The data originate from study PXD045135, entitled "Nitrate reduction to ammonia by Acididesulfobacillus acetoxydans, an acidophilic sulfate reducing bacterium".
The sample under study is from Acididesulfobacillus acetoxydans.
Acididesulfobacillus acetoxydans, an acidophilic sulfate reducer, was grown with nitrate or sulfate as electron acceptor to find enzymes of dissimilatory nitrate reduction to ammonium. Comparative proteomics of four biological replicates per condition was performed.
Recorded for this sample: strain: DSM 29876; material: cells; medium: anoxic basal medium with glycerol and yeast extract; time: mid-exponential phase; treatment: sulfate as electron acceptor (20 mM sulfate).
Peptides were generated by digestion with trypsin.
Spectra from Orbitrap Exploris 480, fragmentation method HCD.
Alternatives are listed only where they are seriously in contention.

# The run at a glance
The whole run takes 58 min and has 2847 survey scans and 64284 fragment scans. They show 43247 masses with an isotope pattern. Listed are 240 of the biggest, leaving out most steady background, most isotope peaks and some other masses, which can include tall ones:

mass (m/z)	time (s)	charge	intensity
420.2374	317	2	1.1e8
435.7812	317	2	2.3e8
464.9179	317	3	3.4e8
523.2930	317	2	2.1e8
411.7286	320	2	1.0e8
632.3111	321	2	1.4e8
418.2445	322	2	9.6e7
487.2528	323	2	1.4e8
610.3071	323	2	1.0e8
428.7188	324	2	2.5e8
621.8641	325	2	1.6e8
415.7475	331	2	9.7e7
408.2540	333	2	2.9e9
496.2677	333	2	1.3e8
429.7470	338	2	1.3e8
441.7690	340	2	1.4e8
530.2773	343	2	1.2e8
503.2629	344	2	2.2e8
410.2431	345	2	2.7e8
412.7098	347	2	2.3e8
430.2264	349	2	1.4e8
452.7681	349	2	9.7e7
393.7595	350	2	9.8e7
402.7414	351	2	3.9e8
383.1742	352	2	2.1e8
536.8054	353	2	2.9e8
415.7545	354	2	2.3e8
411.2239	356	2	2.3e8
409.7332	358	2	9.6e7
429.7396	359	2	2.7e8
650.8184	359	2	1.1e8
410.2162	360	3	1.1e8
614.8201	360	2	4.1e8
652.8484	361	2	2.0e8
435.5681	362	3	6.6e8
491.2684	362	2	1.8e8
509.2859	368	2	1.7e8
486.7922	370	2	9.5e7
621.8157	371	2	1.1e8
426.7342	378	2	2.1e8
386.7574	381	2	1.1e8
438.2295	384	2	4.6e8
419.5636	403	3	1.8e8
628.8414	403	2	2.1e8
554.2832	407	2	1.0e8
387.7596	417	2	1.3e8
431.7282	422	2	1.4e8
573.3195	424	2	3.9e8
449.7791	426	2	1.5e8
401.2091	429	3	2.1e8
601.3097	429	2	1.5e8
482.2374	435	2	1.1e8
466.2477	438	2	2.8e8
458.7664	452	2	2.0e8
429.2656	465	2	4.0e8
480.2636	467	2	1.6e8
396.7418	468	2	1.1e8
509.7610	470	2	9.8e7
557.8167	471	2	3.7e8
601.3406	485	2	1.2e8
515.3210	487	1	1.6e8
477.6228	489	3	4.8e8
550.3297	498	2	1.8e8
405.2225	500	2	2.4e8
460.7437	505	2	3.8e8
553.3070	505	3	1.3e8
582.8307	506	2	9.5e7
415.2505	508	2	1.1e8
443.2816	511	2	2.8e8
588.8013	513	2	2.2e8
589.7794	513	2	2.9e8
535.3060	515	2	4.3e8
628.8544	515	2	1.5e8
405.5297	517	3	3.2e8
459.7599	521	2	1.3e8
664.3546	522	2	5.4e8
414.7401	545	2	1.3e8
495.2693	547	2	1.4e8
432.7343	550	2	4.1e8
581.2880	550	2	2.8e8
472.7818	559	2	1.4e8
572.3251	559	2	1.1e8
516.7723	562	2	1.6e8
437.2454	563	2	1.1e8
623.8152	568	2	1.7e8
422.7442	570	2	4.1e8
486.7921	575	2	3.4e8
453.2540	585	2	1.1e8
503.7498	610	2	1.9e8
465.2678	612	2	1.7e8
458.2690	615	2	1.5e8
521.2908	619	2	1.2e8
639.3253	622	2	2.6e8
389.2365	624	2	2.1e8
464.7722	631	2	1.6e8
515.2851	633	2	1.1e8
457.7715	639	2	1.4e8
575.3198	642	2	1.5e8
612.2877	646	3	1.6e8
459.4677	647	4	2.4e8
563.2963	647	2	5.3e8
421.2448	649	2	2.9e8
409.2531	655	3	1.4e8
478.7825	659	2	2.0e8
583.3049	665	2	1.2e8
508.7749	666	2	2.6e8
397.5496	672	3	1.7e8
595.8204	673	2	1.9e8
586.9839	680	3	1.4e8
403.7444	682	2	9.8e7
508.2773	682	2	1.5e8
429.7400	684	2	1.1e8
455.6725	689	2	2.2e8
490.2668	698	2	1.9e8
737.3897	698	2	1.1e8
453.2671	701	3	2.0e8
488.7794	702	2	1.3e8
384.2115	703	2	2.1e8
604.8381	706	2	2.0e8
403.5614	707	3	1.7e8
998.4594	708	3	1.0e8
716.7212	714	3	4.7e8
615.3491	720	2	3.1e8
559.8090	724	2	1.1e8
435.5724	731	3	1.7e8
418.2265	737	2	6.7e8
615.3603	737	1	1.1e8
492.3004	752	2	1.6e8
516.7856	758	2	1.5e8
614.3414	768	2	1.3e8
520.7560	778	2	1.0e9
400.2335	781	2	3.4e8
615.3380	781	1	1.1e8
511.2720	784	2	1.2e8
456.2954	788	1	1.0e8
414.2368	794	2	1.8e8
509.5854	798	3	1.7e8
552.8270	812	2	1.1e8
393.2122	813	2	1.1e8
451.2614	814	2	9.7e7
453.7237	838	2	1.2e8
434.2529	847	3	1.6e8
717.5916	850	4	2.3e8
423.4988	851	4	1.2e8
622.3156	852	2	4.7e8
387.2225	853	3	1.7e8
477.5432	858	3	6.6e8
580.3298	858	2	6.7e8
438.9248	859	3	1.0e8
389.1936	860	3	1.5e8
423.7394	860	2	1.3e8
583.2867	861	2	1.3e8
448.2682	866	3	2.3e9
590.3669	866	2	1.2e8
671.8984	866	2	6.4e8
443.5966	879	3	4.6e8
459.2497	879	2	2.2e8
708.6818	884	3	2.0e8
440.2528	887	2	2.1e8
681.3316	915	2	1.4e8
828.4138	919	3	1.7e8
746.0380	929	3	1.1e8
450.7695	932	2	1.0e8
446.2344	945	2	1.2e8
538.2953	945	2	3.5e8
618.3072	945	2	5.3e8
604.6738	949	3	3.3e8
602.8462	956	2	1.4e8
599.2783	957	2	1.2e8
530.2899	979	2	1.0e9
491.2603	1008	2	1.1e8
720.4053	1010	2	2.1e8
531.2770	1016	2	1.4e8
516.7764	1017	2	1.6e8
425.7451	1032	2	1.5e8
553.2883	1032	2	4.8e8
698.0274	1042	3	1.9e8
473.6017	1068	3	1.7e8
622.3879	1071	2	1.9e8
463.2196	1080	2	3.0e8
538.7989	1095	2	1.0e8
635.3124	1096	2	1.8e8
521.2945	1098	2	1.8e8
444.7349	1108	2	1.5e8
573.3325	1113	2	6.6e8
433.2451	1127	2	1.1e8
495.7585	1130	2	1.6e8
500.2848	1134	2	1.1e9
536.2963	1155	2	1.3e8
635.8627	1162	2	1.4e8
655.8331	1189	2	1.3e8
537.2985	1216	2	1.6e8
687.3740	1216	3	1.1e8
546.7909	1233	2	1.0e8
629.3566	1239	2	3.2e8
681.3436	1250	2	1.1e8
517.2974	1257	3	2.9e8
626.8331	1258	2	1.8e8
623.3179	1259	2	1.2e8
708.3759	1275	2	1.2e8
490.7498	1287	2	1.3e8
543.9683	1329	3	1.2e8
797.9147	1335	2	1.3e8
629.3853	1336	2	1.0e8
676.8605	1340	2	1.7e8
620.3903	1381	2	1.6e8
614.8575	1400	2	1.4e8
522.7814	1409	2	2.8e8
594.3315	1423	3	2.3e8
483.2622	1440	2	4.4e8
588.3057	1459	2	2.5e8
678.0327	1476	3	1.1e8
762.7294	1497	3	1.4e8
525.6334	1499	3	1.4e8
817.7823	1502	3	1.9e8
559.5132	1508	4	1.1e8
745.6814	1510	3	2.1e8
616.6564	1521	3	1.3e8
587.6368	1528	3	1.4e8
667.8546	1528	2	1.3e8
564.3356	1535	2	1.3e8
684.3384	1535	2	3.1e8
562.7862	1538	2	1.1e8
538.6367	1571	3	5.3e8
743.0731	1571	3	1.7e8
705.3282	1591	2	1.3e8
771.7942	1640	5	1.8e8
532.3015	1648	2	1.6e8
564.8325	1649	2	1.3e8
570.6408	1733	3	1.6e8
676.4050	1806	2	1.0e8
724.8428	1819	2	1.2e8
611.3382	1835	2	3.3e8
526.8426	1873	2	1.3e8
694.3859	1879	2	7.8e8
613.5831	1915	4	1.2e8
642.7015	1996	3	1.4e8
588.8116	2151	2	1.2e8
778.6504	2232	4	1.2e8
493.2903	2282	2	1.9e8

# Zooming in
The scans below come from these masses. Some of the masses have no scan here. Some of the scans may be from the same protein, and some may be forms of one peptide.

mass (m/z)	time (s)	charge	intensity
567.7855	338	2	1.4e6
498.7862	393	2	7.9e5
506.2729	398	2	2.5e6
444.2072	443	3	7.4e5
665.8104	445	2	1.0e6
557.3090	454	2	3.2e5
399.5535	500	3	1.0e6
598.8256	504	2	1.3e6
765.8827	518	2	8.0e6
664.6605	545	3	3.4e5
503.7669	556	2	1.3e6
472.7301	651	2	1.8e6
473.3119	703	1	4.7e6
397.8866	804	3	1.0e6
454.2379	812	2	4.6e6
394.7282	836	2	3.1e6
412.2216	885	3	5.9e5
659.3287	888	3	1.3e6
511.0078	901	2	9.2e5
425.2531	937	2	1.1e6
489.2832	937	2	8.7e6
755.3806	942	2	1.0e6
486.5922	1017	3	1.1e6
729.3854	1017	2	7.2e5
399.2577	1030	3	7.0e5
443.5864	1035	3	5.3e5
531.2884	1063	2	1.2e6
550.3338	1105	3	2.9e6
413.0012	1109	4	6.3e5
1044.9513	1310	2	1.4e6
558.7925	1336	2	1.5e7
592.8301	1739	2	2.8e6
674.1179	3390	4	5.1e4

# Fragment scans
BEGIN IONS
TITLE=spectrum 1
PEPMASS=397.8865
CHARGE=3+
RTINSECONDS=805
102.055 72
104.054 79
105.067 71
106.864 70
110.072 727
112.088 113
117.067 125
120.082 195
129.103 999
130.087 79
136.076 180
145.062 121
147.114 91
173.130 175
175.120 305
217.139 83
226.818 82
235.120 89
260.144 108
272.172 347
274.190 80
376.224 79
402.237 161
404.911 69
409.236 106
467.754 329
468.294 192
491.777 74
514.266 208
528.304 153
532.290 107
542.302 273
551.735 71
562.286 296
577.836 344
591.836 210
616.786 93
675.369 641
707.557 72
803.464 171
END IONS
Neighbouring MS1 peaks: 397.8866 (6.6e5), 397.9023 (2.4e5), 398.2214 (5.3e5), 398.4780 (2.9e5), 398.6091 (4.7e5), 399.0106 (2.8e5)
Fragment assignments: 147.114 (y1) | 376.224 (y4) | 562.286 (y6) | 675.369 (y7) | 803.464 (y8) | 402.237 (y8++) | 467.754 (y9++) | 145.062 (b2) | 129.103 (y1-H2O) | 130.087 (y1-NH3) | 514.266 (b11-H2O++) | 117.067 (a2) | 102.055 (imm(E)) | 104.054 (imm(M))
Ranking:
  GSIMKLGEASAK (confidence 0.99)
Protein: Protein RecA (recA, A0A8S0WQA3)

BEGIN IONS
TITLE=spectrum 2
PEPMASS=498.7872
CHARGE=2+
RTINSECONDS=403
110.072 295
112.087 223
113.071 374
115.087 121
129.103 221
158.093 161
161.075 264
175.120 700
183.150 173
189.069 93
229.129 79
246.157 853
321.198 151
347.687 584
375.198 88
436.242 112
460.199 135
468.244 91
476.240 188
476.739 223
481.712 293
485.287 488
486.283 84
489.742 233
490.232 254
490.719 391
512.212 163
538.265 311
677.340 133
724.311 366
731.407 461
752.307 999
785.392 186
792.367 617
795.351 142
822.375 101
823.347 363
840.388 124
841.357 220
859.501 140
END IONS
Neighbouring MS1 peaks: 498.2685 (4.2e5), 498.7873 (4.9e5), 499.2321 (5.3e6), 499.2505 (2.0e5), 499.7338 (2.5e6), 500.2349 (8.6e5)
Fragment assignments: 175.120 (y1) | 731.407 (y7) | 859.501 (y8) | 158.093 (y1-NH3) | 110.072 (imm(H)) | 112.087 (imm(R-NH3))
Ranking:
  HKGVTLEGR (confidence 0.90)
Protein: Fumarate hydratase (DEACI_0125, A0A8S0W653)
Apparently also in the isolation window: GMDRYEAR, charge 2, m/z 499.23; its peaks: 189.069 (b2) | 246.157 (y2) | 375.198 (y3) | 460.199 (b4) | 538.265 (y4) | 752.307 (b6)

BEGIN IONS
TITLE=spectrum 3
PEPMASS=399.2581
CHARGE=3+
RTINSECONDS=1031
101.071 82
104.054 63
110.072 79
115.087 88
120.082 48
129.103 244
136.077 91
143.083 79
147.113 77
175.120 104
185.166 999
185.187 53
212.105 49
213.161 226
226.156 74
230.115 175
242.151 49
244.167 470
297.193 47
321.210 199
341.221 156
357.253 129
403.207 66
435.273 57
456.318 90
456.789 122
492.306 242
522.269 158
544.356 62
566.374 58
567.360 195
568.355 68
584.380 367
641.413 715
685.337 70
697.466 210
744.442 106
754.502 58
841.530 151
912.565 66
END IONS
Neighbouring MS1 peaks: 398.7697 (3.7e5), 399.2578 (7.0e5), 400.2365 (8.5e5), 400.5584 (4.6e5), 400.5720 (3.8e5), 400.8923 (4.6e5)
Fragment assignments: 175.120 (y1) | 544.356 (y4) | 641.413 (y5) | 321.210 (y5++) | 754.502 (y6) | 841.530 (y7) | 912.565 (y8) | 456.789 (y8++) | 492.306 (y9++) | 213.161 (b2) | 185.166 (a2) | 115.087 (int AA-CO) | 143.083 (int AA) | 212.105 (int AAS-H2O) | 230.115 (int AAS) | 242.151 (int VAA) | 101.071 (imm(Q))
Ranking:
  LVAASLPQKLR (confidence 0.99)
Protein: 2Fe-2S ferredoxin-type iron-sulfur binding domain protein (DEACI_1433, A0A8S0X4H8)

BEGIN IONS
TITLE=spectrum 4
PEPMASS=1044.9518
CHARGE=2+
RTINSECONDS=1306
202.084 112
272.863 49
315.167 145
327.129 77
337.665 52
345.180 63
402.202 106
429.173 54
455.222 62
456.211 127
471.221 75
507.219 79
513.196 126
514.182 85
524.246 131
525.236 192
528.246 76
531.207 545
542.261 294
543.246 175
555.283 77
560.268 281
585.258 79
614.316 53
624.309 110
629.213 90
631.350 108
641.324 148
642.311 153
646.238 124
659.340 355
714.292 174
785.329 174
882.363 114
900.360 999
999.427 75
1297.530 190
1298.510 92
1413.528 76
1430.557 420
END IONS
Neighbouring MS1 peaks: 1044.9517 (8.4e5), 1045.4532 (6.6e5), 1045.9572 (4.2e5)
Fragment assignments: 531.207 (y5) | 646.238 (y6) | 1430.557 (y14) | 202.084 (b2) | 315.167 (b3) | 402.202 (b4) | 560.268 (b6) | 659.340 (b7) | 513.196 (y5-H2O) | 514.182 (y5-NH3) | 629.213 (y6-NH3) | 1413.528 (y14-NH3) | 471.221 (b5-H2O) | 542.261 (b6-H2O) | 543.246 (b6-NH3) | 641.324 (b7-H2O) | 642.311 (b7-NH3) | 327.129 (int PDN) | 345.180 (int SSAV) | 456.211 (int PASAE) | 585.258 (int PASAEE)
Ranking:
  SNISSAVPASAEEEADPDNAD (confidence 0.90)
Protein: Protein RecA (recA, A0A8S0WQA3)

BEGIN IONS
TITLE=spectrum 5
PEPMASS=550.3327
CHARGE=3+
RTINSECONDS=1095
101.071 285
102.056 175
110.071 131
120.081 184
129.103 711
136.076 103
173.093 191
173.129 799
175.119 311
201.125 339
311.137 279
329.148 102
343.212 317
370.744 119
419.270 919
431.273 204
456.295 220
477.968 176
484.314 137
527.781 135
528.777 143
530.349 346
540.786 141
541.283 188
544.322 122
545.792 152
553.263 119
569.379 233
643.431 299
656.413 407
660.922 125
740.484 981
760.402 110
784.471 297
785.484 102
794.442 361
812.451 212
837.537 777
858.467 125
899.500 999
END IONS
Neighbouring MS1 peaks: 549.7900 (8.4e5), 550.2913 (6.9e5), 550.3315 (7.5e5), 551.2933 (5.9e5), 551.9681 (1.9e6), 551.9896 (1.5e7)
Fragment assignments: 175.119 (y1) | 431.273 (y3) | 530.349 (y4) | 643.431 (y5) | 740.484 (y6) | 370.744 (y6++) | 837.537 (y7) | 419.270 (y7++) | 660.922 (y11++) | 329.148 (b3) | 812.451 (b7) | 311.137 (b3-H2O) | 553.263 (b5-H2O) | 794.442 (b7-H2O) | 102.056 (a1) | 173.093 (a2) | 544.322 (prec-H2O+++) | 484.314 (int LEKL) | 101.071 (imm(Q))
Ranking:
  EAQLEKLPPLVQKR (confidence 0.99)
Protein: 2Fe-2S ferredoxin-type iron-sulfur binding domain protein (DEACI_1433, A0A8S0X4H8)
Apparently also in the isolation window: TVDQSLLPAR, charge 2, m/z 550.31; its peaks: 201.125 (b2) | 343.212 (y3) | 456.295 (y4) | 569.379 (y5) | 656.413 (y6) | 784.471 (y7) | 899.500 (y8)

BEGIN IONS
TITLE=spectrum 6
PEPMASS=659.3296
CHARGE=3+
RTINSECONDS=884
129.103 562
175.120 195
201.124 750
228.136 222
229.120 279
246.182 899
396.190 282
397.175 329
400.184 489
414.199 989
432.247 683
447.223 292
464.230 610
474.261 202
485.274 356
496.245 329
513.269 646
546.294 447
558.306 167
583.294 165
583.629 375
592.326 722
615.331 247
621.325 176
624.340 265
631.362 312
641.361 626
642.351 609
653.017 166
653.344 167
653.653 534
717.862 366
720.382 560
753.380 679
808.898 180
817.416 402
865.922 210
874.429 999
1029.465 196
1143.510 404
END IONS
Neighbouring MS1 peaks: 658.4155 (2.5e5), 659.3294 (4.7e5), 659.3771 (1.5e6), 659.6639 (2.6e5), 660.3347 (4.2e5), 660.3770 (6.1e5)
Fragment assignments: 175.120 (y1) | 464.230 (y4) | 592.326 (y5) | 720.382 (y6) | 474.261 (y8++) | 717.862 (y12++) | 753.380 (y13++) | 817.416 (y14++) | 874.429 (y15++) | 583.294 (y15+++) | 229.120 (b2) | 1029.465 (b9) | 1143.510 (b10) | 808.898 (y14-NH3++) | 865.922 (y15-NH3++) | 201.124 (a2) | 653.653 (prec-NH3+++) | 228.136 (int LN)
Ranking:
  DLNQASRDENIQKAMSR (confidence 0.99)
Protein: Lactate utilization protein B (DEACI_1100, A0A8S0XVQ3)

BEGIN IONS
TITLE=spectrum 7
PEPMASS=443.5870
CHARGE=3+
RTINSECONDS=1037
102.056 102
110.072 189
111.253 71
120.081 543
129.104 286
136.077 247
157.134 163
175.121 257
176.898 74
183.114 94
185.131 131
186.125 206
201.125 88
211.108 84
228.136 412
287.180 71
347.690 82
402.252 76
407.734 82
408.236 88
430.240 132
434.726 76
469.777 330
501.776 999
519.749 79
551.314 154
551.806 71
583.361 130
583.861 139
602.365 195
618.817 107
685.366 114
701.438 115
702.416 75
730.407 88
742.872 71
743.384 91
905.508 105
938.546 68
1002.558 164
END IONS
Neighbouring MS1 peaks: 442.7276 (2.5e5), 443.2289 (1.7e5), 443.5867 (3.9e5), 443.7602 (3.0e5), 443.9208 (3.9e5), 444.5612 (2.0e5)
Fragment assignments: 602.365 (y5) | 701.438 (y6) | 905.508 (y8) | 1002.558 (y9) | 501.776 (y9++) | 551.314 (y10++) | 228.136 (b2) | 129.104 (y1-H2O) | 938.546 (y9-CH4SO) | 469.777 (y9-CH4SO++) | 211.108 (b2-NH3) | 102.056 (imm(E))
Ranking:
  INVPGM(+15.99)VGELRK (confidence 0.90)
Protein: Lactate utilization protein B (DEACI_1100, A0A8S0XVQ3)

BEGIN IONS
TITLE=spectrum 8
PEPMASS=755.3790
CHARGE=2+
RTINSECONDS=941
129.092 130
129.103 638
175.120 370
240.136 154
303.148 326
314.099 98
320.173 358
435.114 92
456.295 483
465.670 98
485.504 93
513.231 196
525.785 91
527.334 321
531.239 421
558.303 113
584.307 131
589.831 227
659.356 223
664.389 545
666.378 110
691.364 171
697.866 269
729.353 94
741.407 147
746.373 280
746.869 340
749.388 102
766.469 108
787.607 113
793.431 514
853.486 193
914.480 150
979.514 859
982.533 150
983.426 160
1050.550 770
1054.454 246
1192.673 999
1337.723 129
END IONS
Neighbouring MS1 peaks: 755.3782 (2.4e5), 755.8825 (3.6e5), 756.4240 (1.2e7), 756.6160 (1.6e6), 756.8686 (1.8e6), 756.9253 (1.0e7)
Fragment assignments: 175.120 (y1) | 456.295 (y4) | 527.334 (y5) | 664.389 (y6) | 793.431 (y7) | 979.514 (y8) | 1050.550 (y9) | 525.785 (y9++) | 589.831 (y10++) | 697.866 (y12++) | 531.239 (b5) | 983.426 (b8) | 1054.454 (b9) | 314.099 (b3-H2O) | 513.231 (b5-H2O) | 746.373 (prec-H2O++) | 746.869 (prec-NH3++) | 240.136 (int APA)
Ranking:
  DSEKAWEHAPAIR (confidence 0.99)
Protein: 2Fe-2S ferredoxin-type iron-sulfur binding domain protein (DEACI_1433, A0A8S0X4H8)

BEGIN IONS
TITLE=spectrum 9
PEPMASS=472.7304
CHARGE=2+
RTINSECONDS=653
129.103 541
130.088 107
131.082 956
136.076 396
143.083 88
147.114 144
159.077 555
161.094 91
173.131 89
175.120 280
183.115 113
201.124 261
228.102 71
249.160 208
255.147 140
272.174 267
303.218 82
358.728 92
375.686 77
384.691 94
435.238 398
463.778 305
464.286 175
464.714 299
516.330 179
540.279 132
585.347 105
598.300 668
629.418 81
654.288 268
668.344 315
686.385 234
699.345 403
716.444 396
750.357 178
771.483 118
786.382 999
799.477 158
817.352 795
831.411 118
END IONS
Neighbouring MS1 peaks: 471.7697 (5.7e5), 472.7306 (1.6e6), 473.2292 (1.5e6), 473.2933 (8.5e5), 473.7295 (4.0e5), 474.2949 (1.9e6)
Fragment assignments: 175.120 (y1) | 272.174 (y2) | 435.238 (y3) | 598.300 (y4) | 699.345 (y5) | 786.382 (y6) | 159.077 (b2) | 255.147 (y2-NH3) | 384.691 (y6-H2O++) | 228.102 (b3-H2O) | 131.082 (a2) | 136.076 (imm(Y))
Ranking:
  SASTYYPR (confidence 0.99)
Protein: UvrABC system protein A (uvrA, A0A8S0Y1N1)

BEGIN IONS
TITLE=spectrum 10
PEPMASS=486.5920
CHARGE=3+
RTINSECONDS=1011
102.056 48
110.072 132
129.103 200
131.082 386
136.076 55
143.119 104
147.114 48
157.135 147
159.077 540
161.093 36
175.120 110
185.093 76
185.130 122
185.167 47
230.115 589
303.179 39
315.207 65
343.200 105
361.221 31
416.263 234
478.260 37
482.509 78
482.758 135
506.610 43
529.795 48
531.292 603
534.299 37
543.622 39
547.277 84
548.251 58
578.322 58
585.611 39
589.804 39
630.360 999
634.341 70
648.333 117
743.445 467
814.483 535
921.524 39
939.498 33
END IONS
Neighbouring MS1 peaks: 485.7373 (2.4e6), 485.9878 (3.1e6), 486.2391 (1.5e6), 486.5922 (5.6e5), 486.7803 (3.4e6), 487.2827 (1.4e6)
Fragment assignments: 147.114 (y1) | 921.524 (y7) | 529.795 (y8++) | 578.322 (y9++) | 129.103 (y1-H2O) | 161.093 (a2) | 110.072 (imm(H)) | 136.076 (imm(Y))
Ranking:
  TSNPHITHYFIK (confidence 0.90)
Protein: Maebl (DEACI_1944, A0A8S0WQ07)
Apparently also in the isolation window: SAALVDIQR, charge 2, m/z 486.78; its peaks: 159.077 (b2) | 175.120 (y1) | 230.115 (b3) | 303.179 (y2) | 343.200 (b4) | 416.263 (y3) | 531.292 (y4) | 630.360 (y5) | 743.445 (y6) | 814.483 (y7)

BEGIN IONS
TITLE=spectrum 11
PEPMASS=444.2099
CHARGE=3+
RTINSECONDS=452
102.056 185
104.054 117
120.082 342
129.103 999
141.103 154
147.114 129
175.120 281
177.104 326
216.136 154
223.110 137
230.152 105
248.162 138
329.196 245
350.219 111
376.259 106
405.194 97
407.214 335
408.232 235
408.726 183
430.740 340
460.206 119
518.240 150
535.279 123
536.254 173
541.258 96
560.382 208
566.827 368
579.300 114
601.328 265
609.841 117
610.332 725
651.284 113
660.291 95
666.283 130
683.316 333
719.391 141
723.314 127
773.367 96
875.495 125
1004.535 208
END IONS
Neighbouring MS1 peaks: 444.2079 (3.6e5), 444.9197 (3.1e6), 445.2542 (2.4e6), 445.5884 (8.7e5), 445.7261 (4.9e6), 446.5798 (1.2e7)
Fragment assignments: 175.120 (y1) | 407.214 (y3) | 536.254 (y4) | 651.284 (y5) | 579.300 (b5) | 518.240 (y4-H2O) | 223.110 (a2) | 102.056 (imm(E)) | 104.054 (imm(M))
Ranking:
  SYRATTDETMR (confidence 0.99)
Protein: Lactate utilization protein B (DEACI_1100, A0A8S0XVQ3)
Apparently also in the isolation window: ISKEDAEALKTK, charge 3, m/z 444.92; its peaks: 147.114 (y1) | 248.162 (y2) | 376.259 (y3) | 560.382 (y5) | 875.495 (y8) | 1004.535 (y9)

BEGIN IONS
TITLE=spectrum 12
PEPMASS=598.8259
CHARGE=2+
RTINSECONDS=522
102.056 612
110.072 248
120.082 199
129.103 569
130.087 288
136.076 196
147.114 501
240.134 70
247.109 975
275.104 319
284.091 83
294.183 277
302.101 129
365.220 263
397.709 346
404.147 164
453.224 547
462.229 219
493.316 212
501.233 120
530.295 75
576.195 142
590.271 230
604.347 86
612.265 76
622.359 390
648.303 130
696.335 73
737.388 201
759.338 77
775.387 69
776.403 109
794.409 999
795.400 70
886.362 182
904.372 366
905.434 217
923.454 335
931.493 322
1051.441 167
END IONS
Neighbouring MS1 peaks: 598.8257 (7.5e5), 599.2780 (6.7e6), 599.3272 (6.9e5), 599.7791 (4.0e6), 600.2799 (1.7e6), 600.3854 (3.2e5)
Fragment assignments: 775.387 (y7) | 931.493 (y9) | 530.295 (y10++) | 102.056 (imm(E)) | 110.072 (imm(H))
Ranking:
  HKGVTLEGREA (confidence 0.90)
Protein: Fumarate hydratase (DEACI_0125, A0A8S0W653)

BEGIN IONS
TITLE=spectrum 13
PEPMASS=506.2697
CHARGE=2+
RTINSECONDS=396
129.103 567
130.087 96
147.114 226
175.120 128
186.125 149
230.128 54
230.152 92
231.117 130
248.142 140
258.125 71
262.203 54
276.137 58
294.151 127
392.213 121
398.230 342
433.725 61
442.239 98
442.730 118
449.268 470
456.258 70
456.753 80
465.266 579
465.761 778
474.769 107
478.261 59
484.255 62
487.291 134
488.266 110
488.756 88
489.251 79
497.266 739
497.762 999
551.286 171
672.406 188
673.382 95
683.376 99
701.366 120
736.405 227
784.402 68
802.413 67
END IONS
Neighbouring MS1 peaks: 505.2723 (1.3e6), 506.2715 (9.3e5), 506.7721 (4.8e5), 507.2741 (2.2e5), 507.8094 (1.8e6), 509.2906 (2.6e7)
Fragment assignments: 147.114 (y1) | 294.151 (y2) | 551.286 (y5) | 736.405 (y7) | 442.239 (y8++) | 276.137 (b2) | 129.103 (y1-H2O) | 130.087 (y1-NH3) | 230.152 (y2-CH4SO) | 487.291 (y5-CH4SO) | 672.406 (y7-CH4SO) | 433.725 (y8-NH3++) | 258.125 (b2-H2O) | 701.366 (b7-NH3) | 248.142 (a2) | 497.266 (prec-H2O++) | 497.762 (prec-NH3++)
Ranking:
  QFGKGSIM(+15.99)K (confidence 0.99)
Protein: Protein RecA (recA, A0A8S0WQA3)

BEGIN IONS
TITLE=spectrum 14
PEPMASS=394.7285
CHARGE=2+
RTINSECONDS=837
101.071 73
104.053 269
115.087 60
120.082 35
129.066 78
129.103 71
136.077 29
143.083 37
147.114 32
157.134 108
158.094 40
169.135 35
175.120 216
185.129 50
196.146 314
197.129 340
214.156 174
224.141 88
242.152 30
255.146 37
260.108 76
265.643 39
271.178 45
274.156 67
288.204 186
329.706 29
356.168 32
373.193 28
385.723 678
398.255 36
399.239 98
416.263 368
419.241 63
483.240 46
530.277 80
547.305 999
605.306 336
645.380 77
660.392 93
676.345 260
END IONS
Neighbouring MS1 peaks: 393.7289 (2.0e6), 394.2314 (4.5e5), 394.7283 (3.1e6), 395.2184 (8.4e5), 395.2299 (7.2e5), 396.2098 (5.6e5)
Fragment assignments: 175.120 (y1) | 288.204 (y2) | 416.263 (y4) | 547.305 (y5) | 274.156 (y5++) | 660.392 (y6) | 129.066 (b2) | 242.152 (b3) | 373.193 (b4) | 158.094 (y1-NH3) | 271.178 (y2-NH3) | 398.255 (y4-H2O) | 399.239 (y4-NH3) | 530.277 (y5-NH3) | 265.643 (y5-NH3++) | 224.141 (b3-H2O) | 483.240 (b6-H2O) | 101.071 (a2) | 214.156 (a3) | 385.723 (prec-H2O++) | 157.134 (int AI-CO) | 185.129 (int AI) | 260.108 (int MAG) | 104.053 (imm(M))
Ranking:
  GAIMAGIR (confidence 0.98)
Protein: 2Fe-2S ferredoxin-type iron-sulfur binding domain protein (DEACI_1433, A0A8S0X4H8)

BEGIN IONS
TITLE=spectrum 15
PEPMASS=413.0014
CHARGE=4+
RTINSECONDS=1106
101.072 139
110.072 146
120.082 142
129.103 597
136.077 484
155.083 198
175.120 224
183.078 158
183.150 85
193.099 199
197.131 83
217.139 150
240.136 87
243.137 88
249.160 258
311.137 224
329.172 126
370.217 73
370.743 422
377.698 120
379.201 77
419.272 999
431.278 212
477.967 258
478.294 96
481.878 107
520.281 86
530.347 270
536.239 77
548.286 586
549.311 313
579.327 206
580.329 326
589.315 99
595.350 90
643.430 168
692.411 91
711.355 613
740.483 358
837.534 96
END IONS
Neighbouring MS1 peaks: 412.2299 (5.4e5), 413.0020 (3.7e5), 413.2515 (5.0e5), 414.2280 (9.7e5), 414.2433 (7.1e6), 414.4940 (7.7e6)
The same neutral mass as scan 5, in a different charge state and at about the same time. Shared peaks include that scan's y1, y3, y4, y5, y6, y6++, y7 and y7++.
Fragment assignments: 175.120 (y1) | 431.278 (y3) | 530.347 (y4) | 643.430 (y5) | 740.483 (y6) | 370.743 (y6++) | 837.534 (y7) | 419.272 (y7++) | 183.078 (b2-H2O) | 311.137 (b3-H2O) | 101.072 (imm(Q))
Ranking:
  EAQLEKLPPLVQKR (confidence 0.90)
Protein: 2Fe-2S ferredoxin-type iron-sulfur binding domain protein (DEACI_1433, A0A8S0X4H8)

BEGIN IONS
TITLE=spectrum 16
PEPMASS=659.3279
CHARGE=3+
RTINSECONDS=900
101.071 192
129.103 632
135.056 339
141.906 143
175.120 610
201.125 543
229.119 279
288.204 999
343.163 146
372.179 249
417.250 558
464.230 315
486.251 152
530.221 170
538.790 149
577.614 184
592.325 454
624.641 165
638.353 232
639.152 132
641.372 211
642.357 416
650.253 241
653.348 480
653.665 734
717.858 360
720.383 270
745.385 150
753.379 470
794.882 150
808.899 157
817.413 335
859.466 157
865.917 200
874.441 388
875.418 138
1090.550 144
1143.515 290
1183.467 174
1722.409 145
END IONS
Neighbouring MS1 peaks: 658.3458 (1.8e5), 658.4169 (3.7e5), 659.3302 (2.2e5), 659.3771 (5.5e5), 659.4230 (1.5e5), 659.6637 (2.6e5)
Same precursor as scan 6 and at about the same time. Shared peaks include scan 6's y1, y4, y5, y6, y12++, y13++, y14++ and y15++.
Fragment assignments: 175.120 (y1) | 464.230 (y4) | 592.325 (y5) | 720.383 (y6) | 717.858 (y12++) | 753.379 (y13++) | 817.413 (y14++) | 874.441 (y15++) | 229.119 (b2) | 343.163 (b3) | 1143.515 (b10) | 808.899 (y14-NH3++) | 865.917 (y15-NH3++) | 201.125 (a2) | 101.071 (imm(Q))
Ranking:
  DLNQASRDENIQKAMSR (confidence 0.99)
Protein: Lactate utilization protein B (DEACI_1100, A0A8S0XVQ3)

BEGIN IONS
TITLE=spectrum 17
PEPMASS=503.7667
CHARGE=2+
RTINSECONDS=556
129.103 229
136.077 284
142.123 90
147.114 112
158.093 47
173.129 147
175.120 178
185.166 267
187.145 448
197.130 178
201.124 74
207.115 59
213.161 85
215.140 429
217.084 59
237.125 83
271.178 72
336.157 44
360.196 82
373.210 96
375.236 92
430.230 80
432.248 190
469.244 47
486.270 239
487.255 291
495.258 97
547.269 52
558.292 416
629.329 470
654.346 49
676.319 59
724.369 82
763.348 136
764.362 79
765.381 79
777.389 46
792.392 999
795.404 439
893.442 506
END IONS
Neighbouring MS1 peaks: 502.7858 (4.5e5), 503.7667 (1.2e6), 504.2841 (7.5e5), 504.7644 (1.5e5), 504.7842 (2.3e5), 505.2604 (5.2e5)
Fragment assignments: 147.114 (y1) | 373.210 (y3) | 430.230 (y4) | 487.255 (y5) | 558.292 (y6) | 629.329 (y7) | 792.392 (y8) | 893.442 (y9) | 215.140 (b2) | 129.103 (y1-H2O) | 469.244 (y5-H2O) | 197.130 (b2-H2O) | 360.196 (b3-H2O) | 187.145 (a2) | 495.258 (prec-NH3++) | 336.157 (int TYA) | 136.077 (imm(Y))
Ranking:
  ITYAAGGPEK (confidence 0.99)
Protein: 2Fe-2S ferredoxin-type iron-sulfur binding domain protein (DEACI_1433, A0A8S0X4H8)

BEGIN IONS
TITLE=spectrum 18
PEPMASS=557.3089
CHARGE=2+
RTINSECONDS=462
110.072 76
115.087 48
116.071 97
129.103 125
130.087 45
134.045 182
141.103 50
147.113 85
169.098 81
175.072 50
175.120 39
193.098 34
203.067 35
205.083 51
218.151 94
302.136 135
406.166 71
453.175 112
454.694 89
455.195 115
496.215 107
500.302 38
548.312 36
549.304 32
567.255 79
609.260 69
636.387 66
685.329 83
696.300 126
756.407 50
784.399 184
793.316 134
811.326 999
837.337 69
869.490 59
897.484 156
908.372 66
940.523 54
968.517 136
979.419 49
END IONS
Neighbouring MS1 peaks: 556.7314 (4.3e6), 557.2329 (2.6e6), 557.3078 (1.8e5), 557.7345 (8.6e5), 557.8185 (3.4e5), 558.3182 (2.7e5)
Fragment assignments: 147.113 (y1) | 636.387 (y5) | 129.103 (y1-H2O) | 130.087 (y1-NH3) | 193.098 (a2) | 548.312 (prec-H2O++)
Ranking:
  GYEKGYLRK (confidence 0.90)
Protein: Fumarate hydratase (DEACI_0125, A0A8S0W653)
Apparently also in the isolation window: DSGVHAEDPAD, charge 2, m/z 556.73; its peaks: 134.045 (y1) | 203.067 (b2) | 205.083 (y2) | 302.136 (y3) | 496.215 (b5) | 567.255 (b6) | 811.326 (b8) | 908.372 (b9)

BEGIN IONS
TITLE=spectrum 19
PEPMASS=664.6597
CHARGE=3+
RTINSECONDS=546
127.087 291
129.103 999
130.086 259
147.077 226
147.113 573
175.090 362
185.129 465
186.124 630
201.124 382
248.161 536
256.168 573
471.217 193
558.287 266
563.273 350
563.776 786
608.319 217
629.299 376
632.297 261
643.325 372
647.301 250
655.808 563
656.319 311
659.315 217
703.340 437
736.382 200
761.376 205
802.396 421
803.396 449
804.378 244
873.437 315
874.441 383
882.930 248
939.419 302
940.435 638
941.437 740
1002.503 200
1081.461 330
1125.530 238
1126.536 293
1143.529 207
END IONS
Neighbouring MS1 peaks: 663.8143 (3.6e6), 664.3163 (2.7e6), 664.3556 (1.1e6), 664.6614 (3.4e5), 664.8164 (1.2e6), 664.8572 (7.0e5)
Against scan 6, the neutral mass is about 15.99 Da heavier. Moved by the same mass, divided by the ion's charge: scan 6's y5 to 608.319, y6 to 736.382, y13++ to 761.376.
Fragment assignments: 608.319 (y5) | 736.382 (y6) | 761.376 (y13++) | 471.217 (b4) | 629.299 (b6) | 873.437 (y15-H2O++) | 201.124 (a2) | 643.325 (prec-CH4SO+++)
Ranking:
  DLNQASRDENIQKAM(+15.99)SR (confidence 0.90)
Protein: Lactate utilization protein B (DEACI_1100, A0A8S0XVQ3)

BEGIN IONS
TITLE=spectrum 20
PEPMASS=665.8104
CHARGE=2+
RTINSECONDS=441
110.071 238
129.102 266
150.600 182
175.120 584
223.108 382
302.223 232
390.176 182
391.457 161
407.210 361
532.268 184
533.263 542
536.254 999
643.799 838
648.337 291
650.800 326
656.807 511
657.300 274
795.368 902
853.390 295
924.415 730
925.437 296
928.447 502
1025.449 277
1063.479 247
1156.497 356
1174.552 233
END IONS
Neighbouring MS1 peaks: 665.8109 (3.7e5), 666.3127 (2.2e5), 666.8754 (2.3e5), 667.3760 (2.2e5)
Fragment assignments: 175.120 (y1) | 536.254 (y4) | 853.390 (y7) | 407.210 (b3) | 795.368 (b7) | 924.415 (b8) | 1025.449 (b9) | 1156.497 (b10) | 1063.479 (y9-NH3) | 390.176 (b3-NH3) | 223.108 (a2) | 656.807 (prec-H2O++) | 657.300 (prec-NH3++)
Ranking:
  SYRATTDETMR (confidence 0.99)
Protein: Lactate utilization protein B (DEACI_1100, A0A8S0XVQ3)

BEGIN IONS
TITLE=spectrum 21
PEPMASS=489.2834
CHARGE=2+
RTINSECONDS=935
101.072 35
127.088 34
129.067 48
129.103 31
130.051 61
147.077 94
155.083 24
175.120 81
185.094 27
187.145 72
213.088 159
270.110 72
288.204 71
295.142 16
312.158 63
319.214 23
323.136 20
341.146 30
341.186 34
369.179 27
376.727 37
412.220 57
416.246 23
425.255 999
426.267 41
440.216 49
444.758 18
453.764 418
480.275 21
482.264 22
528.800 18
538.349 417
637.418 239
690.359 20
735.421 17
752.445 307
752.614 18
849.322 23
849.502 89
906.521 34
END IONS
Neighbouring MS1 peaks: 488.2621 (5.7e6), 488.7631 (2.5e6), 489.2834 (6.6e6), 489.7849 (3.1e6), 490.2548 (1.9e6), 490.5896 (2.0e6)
Fragment assignments: 175.120 (y1) | 288.204 (y2) | 538.349 (y4) | 637.418 (y5) | 319.214 (y5++) | 752.445 (y6) | 376.727 (y6++) | 849.502 (y7) | 425.255 (y7++) | 906.521 (y8) | 453.764 (y8++) | 129.067 (b2) | 341.146 (b4) | 440.216 (b5) | 690.359 (b7) | 735.421 (y6-NH3) | 416.246 (y7-H2O++) | 444.758 (y8-H2O++) | 323.136 (b4-H2O) | 101.072 (a2) | 412.220 (a5) | 480.275 (prec-H2O++) | 127.088 (int GP-CO) | 155.083 (int GP) | 185.094 (int PD-CO) | 213.088 (int PD) | 270.110 (int GPD) | 312.158 (int PDV) | 369.179 (int GPDV)
Ranking:
  AGPDVIHLR (confidence 0.99)
Protein: 7,8-dihydroneopterin aldolase (DEACI_0550, A0A8S0XAI9)

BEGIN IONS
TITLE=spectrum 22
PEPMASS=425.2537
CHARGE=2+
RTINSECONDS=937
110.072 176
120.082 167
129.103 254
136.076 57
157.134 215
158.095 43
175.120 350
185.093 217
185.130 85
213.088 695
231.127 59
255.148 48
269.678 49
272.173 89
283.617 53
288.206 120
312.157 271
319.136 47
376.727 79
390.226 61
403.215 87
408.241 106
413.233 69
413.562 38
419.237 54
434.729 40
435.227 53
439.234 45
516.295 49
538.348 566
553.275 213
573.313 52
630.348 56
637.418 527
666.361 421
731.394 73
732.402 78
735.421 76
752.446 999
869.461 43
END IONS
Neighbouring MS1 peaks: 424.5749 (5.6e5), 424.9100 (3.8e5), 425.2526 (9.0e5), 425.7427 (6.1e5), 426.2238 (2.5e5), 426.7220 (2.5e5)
Relative to scan 21, this peptide measures about 128.06 Da lighter. The two peak together, so the shorter may have broken off the longer in the ion source. Recurring here: that scan's y1, y2, y4, y5, y6 and y6++. Moved by the same mass: scan 21's b4 to 213.088 (b2 here), b5 to 312.157 (b3 here).
Fragment assignments: 175.120 (y1) | 288.206 (y2) | 538.348 (y4) | 269.678 (y4++) | 637.418 (y5) | 752.446 (y6) | 376.727 (y6++) | 213.088 (b2) | 312.157 (b3) | 158.095 (y1-NH3) | 408.241 (y3-NH3) | 735.421 (y6-NH3) | 185.093 (a2) | 110.072 (imm(H))
Ranking:
  PDVIHLR (confidence 0.98)
Protein: 7,8-dihydroneopterin aldolase (DEACI_0550, A0A8S0XAI9)

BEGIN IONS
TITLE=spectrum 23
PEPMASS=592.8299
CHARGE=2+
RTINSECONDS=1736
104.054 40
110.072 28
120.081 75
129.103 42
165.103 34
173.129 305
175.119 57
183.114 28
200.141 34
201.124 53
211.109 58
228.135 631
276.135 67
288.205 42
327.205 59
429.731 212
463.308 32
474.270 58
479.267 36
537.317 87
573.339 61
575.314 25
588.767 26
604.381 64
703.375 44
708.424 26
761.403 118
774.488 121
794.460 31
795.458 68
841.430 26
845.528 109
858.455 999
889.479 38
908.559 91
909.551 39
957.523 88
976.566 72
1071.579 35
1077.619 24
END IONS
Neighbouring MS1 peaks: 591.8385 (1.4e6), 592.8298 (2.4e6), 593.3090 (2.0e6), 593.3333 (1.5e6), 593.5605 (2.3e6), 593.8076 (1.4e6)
Compared with scan 7, this peptide measures about 144.09 Da lighter. Recurring here: that scan's b2. Shifted by that mass, divided by the ion's charge: scan 7's y8 to 761.403 (y7 here), y9 to 858.455 (y8 here), y9++ to 429.731 (y8++ here), y10++ to 479.267 (y9++ here).
Fragment assignments: 175.119 (y1) | 288.205 (y2) | 474.270 (y4) | 573.339 (y5) | 761.403 (y7) | 858.455 (y8) | 429.731 (y8++) | 957.523 (y9) | 479.267 (y9++) | 228.135 (b2) | 327.205 (b3) | 841.430 (y8-NH3) | 211.109 (b2-NH3) | 200.141 (a2) | 104.054 (imm(M))
Ranking:
  INVPGMVGELR (confidence 0.99)
Protein: Lactate utilization protein B (DEACI_1100, A0A8S0XVQ3)
Apparently also in the isolation window: SLGSANPHNMVNATMAGLTSLKR, charge 4, m/z 593.31; its peaks: 201.124 (b2) | 604.381 (y5) | 774.488 (y7) | 845.528 (y8) | 976.566 (y9) | 1077.619 (y10)

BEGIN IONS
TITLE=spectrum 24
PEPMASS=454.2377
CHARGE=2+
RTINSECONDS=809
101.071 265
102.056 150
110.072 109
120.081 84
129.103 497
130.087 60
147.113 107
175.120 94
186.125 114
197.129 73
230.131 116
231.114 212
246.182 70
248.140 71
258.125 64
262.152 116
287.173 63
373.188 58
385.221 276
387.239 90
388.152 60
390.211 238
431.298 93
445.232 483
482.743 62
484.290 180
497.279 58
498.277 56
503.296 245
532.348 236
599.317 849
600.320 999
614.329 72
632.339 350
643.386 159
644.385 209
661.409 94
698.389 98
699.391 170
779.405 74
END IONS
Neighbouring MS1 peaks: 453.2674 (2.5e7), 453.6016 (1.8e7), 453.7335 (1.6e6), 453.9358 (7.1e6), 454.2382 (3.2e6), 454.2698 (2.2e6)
Fragment assignments: 175.120 (y1) | 262.152 (y2) | 390.211 (y3) | 503.296 (y4) | 632.339 (y5) | 779.405 (y6) | 373.188 (y3-NH3) | 614.329 (y5-H2O) | 258.125 (b2-H2O) | 388.152 (b3-NH3) | 101.071 (a1) | 248.140 (a2) | 445.232 (prec-H2O++) | 102.056 (imm(E)) | 120.081 (imm(F))
Ranking:
  QFEIQSR (confidence 0.99)
Protein: Maebl (DEACI_1944, A0A8S0WQ07)
Apparently also in the isolation window: RIDVDVQTGKVK, charge 3, m/z 453.27; its peaks: 147.113 (y1) | 246.182 (y2) | 385.221 (b3) | 431.298 (y4) | 484.290 (b4) | 532.348 (y5) | 599.317 (b5) | 698.389 (b6)

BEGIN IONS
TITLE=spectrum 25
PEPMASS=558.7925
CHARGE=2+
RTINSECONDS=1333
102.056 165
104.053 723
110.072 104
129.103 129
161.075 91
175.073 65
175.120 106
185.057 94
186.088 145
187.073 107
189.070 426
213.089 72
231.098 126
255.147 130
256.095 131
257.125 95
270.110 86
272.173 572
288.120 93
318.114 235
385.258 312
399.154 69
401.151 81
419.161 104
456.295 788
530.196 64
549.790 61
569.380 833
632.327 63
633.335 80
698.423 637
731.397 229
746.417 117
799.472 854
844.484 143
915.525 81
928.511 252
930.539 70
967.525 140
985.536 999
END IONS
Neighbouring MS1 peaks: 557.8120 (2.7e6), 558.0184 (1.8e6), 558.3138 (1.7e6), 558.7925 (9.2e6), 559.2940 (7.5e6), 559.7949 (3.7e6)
Fragment assignments: 175.120 (y1) | 272.173 (y2) | 385.258 (y3) | 456.295 (y4) | 569.380 (y5) | 698.423 (y6) | 799.472 (y7) | 928.511 (y8) | 985.536 (y9) | 189.070 (b2) | 318.114 (b3) | 419.161 (b4) | 255.147 (y2-NH3) | 967.525 (y9-H2O) | 401.151 (b4-H2O) | 530.196 (b5-H2O) | 161.075 (a2) | 549.790 (prec-H2O++) | 187.073 (int GE) | 213.089 (int ET-H2O) | 231.098 (int ET) | 270.110 (int GET-H2O) | 288.120 (int GET) | 102.056 (imm(E)) | 104.053 (imm(M))
Ranking:
  MGETELAIPR (confidence 0.99)
Protein: Mutator family transposase (DEACI_1235, A0A8S0WF14)

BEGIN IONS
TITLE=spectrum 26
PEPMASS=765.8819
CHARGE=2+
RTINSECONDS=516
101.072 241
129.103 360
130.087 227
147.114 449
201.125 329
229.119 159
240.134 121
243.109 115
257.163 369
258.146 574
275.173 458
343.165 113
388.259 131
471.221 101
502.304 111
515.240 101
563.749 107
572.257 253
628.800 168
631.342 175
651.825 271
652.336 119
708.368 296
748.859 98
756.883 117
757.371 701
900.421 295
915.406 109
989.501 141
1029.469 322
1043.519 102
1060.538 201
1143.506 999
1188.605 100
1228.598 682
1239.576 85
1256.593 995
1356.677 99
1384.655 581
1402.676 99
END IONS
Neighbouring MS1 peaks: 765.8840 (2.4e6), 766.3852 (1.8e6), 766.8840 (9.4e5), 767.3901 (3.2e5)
Relative to scan 16, the neutral mass is about 445.21 Da lighter. Recurring here: that scan's b2, b3 and b10. Shifted by that mass, divided by the ion's charge: scan 16's y5 to 147.114 (y1 here), y6 to 275.173 (y2 here), y15++ to 651.825 (y11++ here).
Fragment assignments: 147.114 (y1) | 275.173 (y2) | 388.259 (y3) | 502.304 (y4) | 631.342 (y5) | 989.501 (y8) | 1060.538 (y9) | 1188.605 (y10) | 651.825 (y11++) | 708.368 (y12++) | 229.119 (b2) | 343.165 (b3) | 471.221 (b4) | 900.421 (b8) | 1029.469 (b9) | 515.240 (b9++) | 1143.506 (b10) | 572.257 (b10++) | 1256.593 (b11) | 628.800 (b11++) | 1384.655 (b12) | 129.103 (y1-H2O) | 130.087 (y1-NH3) | 257.163 (y2-H2O) | 258.146 (y2-NH3) | 1043.519 (y9-NH3) | 563.749 (b10-NH3++) | 1239.576 (b11-NH3) | 201.125 (a2) | 1228.598 (a11) | 756.883 (prec-H2O++) | 757.371 (prec-NH3++) | 243.109 (int NQ) | 101.072 (imm(Q))
Ranking:
  DLNQASRDENIQK (confidence 0.99)
Protein: Lactate utilization protein B (DEACI_1100, A0A8S0XVQ3)

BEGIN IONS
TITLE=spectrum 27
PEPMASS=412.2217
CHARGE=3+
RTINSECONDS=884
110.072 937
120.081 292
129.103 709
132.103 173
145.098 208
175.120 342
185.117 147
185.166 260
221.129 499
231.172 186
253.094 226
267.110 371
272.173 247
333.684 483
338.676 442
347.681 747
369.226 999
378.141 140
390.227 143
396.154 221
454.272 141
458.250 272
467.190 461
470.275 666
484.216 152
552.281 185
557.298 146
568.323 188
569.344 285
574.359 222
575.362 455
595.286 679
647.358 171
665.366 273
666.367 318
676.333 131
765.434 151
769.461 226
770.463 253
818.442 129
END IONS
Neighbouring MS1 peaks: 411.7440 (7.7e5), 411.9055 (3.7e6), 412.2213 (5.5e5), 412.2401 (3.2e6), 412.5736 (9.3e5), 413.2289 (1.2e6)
Fragment assignments: 818.442 (y7) | 458.250 (y8++) | 129.103 (y1-H2O) | 145.098 (a2) | 120.081 (imm(F))
Ranking:
  TAFPTDDALRK (confidence 0.60)
  anything else (confidence 0.40)
Protein: Mutator family transposase (DEACI_1235, A0A8S0WF14), if the peptide is right
Apparently also in the isolation window: VLDHSLVTPPR, charge 3, m/z 411.90; its peaks: 175.120 (y1) | 272.173 (y2) | 369.226 (y3) | 470.275 (y4) | 552.281 (b5) | 569.344 (y5) | 665.366 (b6) | 769.461 (y7)

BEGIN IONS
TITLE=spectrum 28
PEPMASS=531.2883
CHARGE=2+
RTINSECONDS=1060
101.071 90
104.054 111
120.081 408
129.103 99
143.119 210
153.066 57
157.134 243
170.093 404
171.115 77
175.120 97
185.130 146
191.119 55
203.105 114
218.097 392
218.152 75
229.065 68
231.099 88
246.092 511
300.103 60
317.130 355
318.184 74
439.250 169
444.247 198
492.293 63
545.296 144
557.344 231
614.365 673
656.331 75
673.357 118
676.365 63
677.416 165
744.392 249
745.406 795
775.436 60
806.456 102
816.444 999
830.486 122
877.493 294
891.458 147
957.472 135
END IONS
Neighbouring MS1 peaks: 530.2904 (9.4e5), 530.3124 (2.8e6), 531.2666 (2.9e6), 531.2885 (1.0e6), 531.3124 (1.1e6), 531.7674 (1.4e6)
Fragment assignments: 218.152 (y2) | 444.247 (y4) | 545.296 (y5) | 673.357 (y6) | 744.392 (y7) | 891.458 (y8) | 171.115 (b2) | 318.184 (b3) | 129.103 (y1-H2O) | 656.331 (y6-NH3) | 143.119 (a2) | 101.071 (imm(Q)) | 120.081 (imm(F))
Ranking:
  GLFAQTPEAK (confidence 0.99)
Protein: UvrABC system protein A (uvrA, A0A8S0Y1N1)
Apparently also in the isolation window: NMAMGPALTR, charge 2, m/z 531.27; its peaks: 175.120 (y1) | 246.092 (b2) | 317.130 (b3) | 557.344 (y5) | 614.365 (y6) | 745.406 (y7) | 816.444 (y8)

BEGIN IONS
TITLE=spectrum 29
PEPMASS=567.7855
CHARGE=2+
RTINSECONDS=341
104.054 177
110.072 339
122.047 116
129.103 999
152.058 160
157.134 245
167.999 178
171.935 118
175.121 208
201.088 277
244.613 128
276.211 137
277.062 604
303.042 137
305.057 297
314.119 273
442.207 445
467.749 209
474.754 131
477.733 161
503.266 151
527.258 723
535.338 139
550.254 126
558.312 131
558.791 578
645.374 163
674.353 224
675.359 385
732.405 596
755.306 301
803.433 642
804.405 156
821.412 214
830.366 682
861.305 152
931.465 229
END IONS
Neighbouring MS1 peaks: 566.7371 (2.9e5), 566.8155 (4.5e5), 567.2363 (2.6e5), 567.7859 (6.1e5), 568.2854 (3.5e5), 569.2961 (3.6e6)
Fragment assignments: 645.374 (y5) | 732.405 (y6) | 803.433 (y7) | 467.749 (y8++) | 503.266 (y9++) | 201.088 (b2) | 129.103 (y1-H2O) | 314.119 (b3-H2O) | 558.791 (prec-H2O++) | 104.054 (imm(M))
Ranking:
  EAMASVERNK (confidence 0.99)
Protein: Lactate utilization protein B (DEACI_1100, A0A8S0XVQ3)

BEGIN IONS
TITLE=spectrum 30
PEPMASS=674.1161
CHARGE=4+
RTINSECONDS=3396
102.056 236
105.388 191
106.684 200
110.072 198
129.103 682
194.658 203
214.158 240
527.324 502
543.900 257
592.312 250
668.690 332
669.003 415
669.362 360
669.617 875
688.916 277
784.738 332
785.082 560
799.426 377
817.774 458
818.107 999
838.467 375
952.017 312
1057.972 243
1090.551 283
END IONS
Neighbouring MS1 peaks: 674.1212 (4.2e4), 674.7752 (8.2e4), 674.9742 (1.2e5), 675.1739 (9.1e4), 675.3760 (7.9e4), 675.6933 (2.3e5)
Fragment assignments: -
Ranking: unknown

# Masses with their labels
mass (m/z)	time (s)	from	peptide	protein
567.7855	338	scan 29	EAMASVERNK	Lactate utilization protein B (A0A8S0XVQ3)
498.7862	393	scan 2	HKGVTLEGR	Fumarate hydratase (A0A8S0W653)
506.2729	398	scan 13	QFGKGSIM(+15.99)K	recA
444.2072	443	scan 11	SYRATTDETMR	Lactate utilization protein B (A0A8S0XVQ3)
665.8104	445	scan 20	SYRATTDETMR	Lactate utilization protein B (A0A8S0XVQ3)
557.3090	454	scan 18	GYEKGYLRK	Fumarate hydratase (A0A8S0W653)
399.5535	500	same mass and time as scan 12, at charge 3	HKGVTLEGREA	Fumarate hydratase (A0A8S0W653)
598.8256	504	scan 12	HKGVTLEGREA	Fumarate hydratase (A0A8S0W653)
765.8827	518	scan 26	DLNQASRDENIQK	Lactate utilization protein B (A0A8S0XVQ3)
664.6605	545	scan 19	DLNQASRDENIQKAM(+15.99)SR	Lactate utilization protein B (A0A8S0XVQ3)
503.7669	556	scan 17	ITYAAGGPEK	2Fe-2S ferredoxin-type iron-sulfur binding domain protein (A0A8S0X4H8)
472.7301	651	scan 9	SASTYYPR	uvrA
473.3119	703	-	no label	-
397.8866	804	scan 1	GSIMKLGEASAK	recA
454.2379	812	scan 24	QFEIQSR	Maebl (A0A8S0WQ07)
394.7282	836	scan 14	GAIMAGIR	2Fe-2S ferredoxin-type iron-sulfur binding domain protein (A0A8S0X4H8)
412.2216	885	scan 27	TAFPTDDALRK (uncertain)	Mutator family transposase (A0A8S0WF14), if the peptide is right
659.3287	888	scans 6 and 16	DLNQASRDENIQKAMSR	Lactate utilization protein B (A0A8S0XVQ3)
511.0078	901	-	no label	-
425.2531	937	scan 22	PDVIHLR	7,8-dihydroneopterin aldolase (A0A8S0XAI9)
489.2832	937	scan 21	AGPDVIHLR	7,8-dihydroneopterin aldolase (A0A8S0XAI9)
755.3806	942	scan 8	DSEKAWEHAPAIR	2Fe-2S ferredoxin-type iron-sulfur binding domain protein (A0A8S0X4H8)
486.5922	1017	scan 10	TSNPHITHYFIK	Maebl (A0A8S0WQ07)
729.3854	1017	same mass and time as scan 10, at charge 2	TSNPHITHYFIK	Maebl (A0A8S0WQ07)
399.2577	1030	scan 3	LVAASLPQKLR	2Fe-2S ferredoxin-type iron-sulfur binding domain protein (A0A8S0X4H8)
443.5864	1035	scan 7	INVPGM(+15.99)VGELRK	Lactate utilization protein B (A0A8S0XVQ3)
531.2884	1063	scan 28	GLFAQTPEAK	uvrA
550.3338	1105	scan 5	EAQLEKLPPLVQKR	2Fe-2S ferredoxin-type iron-sulfur binding domain protein (A0A8S0X4H8)
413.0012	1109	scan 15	EAQLEKLPPLVQKR	2Fe-2S ferredoxin-type iron-sulfur binding domain protein (A0A8S0X4H8)
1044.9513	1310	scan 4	SNISSAVPASAEEEADPDNAD	recA
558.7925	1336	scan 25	MGETELAIPR	Mutator family transposase (A0A8S0WF14)
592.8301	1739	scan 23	INVPGMVGELR	Lactate utilization protein B (A0A8S0XVQ3)
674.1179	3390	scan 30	no label	-

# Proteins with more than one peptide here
- Scans 1, 4 and 13: 3 peptides of Protein RecA (recA, A0A8S0WQA3). These scans cover residues 20-35 and 326-346 of its 346 residues.
- Scans 2, 12 and 18: 3 peptides of Fumarate hydratase (DEACI_0125, A0A8S0W653). These scans cover residues 100-108 and 275-285 of its 285 residues.
- Scans 3, 5, 8, 14, 15 and 17: 5 peptides of 2Fe-2S ferredoxin-type iron-sulfur binding domain protein (DEACI_1433, A0A8S0X4H8). These scans cover residues 108-120, 155-165, 237-246, 455-468 and 504-511 of its 608 residues.
- Scans 6, 7, 11, 16, 19, 20, 23, 26 and 29: 6 peptides of Lactate utilization protein B (DEACI_1100, A0A8S0XVQ3). These scans cover residues 15-31, 35-45, 74-83 and 384-395 of its 424 residues.
- Scans 9 and 28: 2 peptides of UvrABC system protein A (uvrA, A0A8S0Y1N1). These scans cover residues 312-319 and 710-719 of its 941 residues.
- Scans 10 and 24: 2 peptides of Maebl (DEACI_1944, A0A8S0WQ07). These scans cover residues 228-234 and 236-247 of its 253 residues.
- Scans 21 and 22: 2 peptides of 7,8-dihydroneopterin aldolase (DEACI_0550, A0A8S0XAI9). These scans cover residues 5-13 of its 133 residues.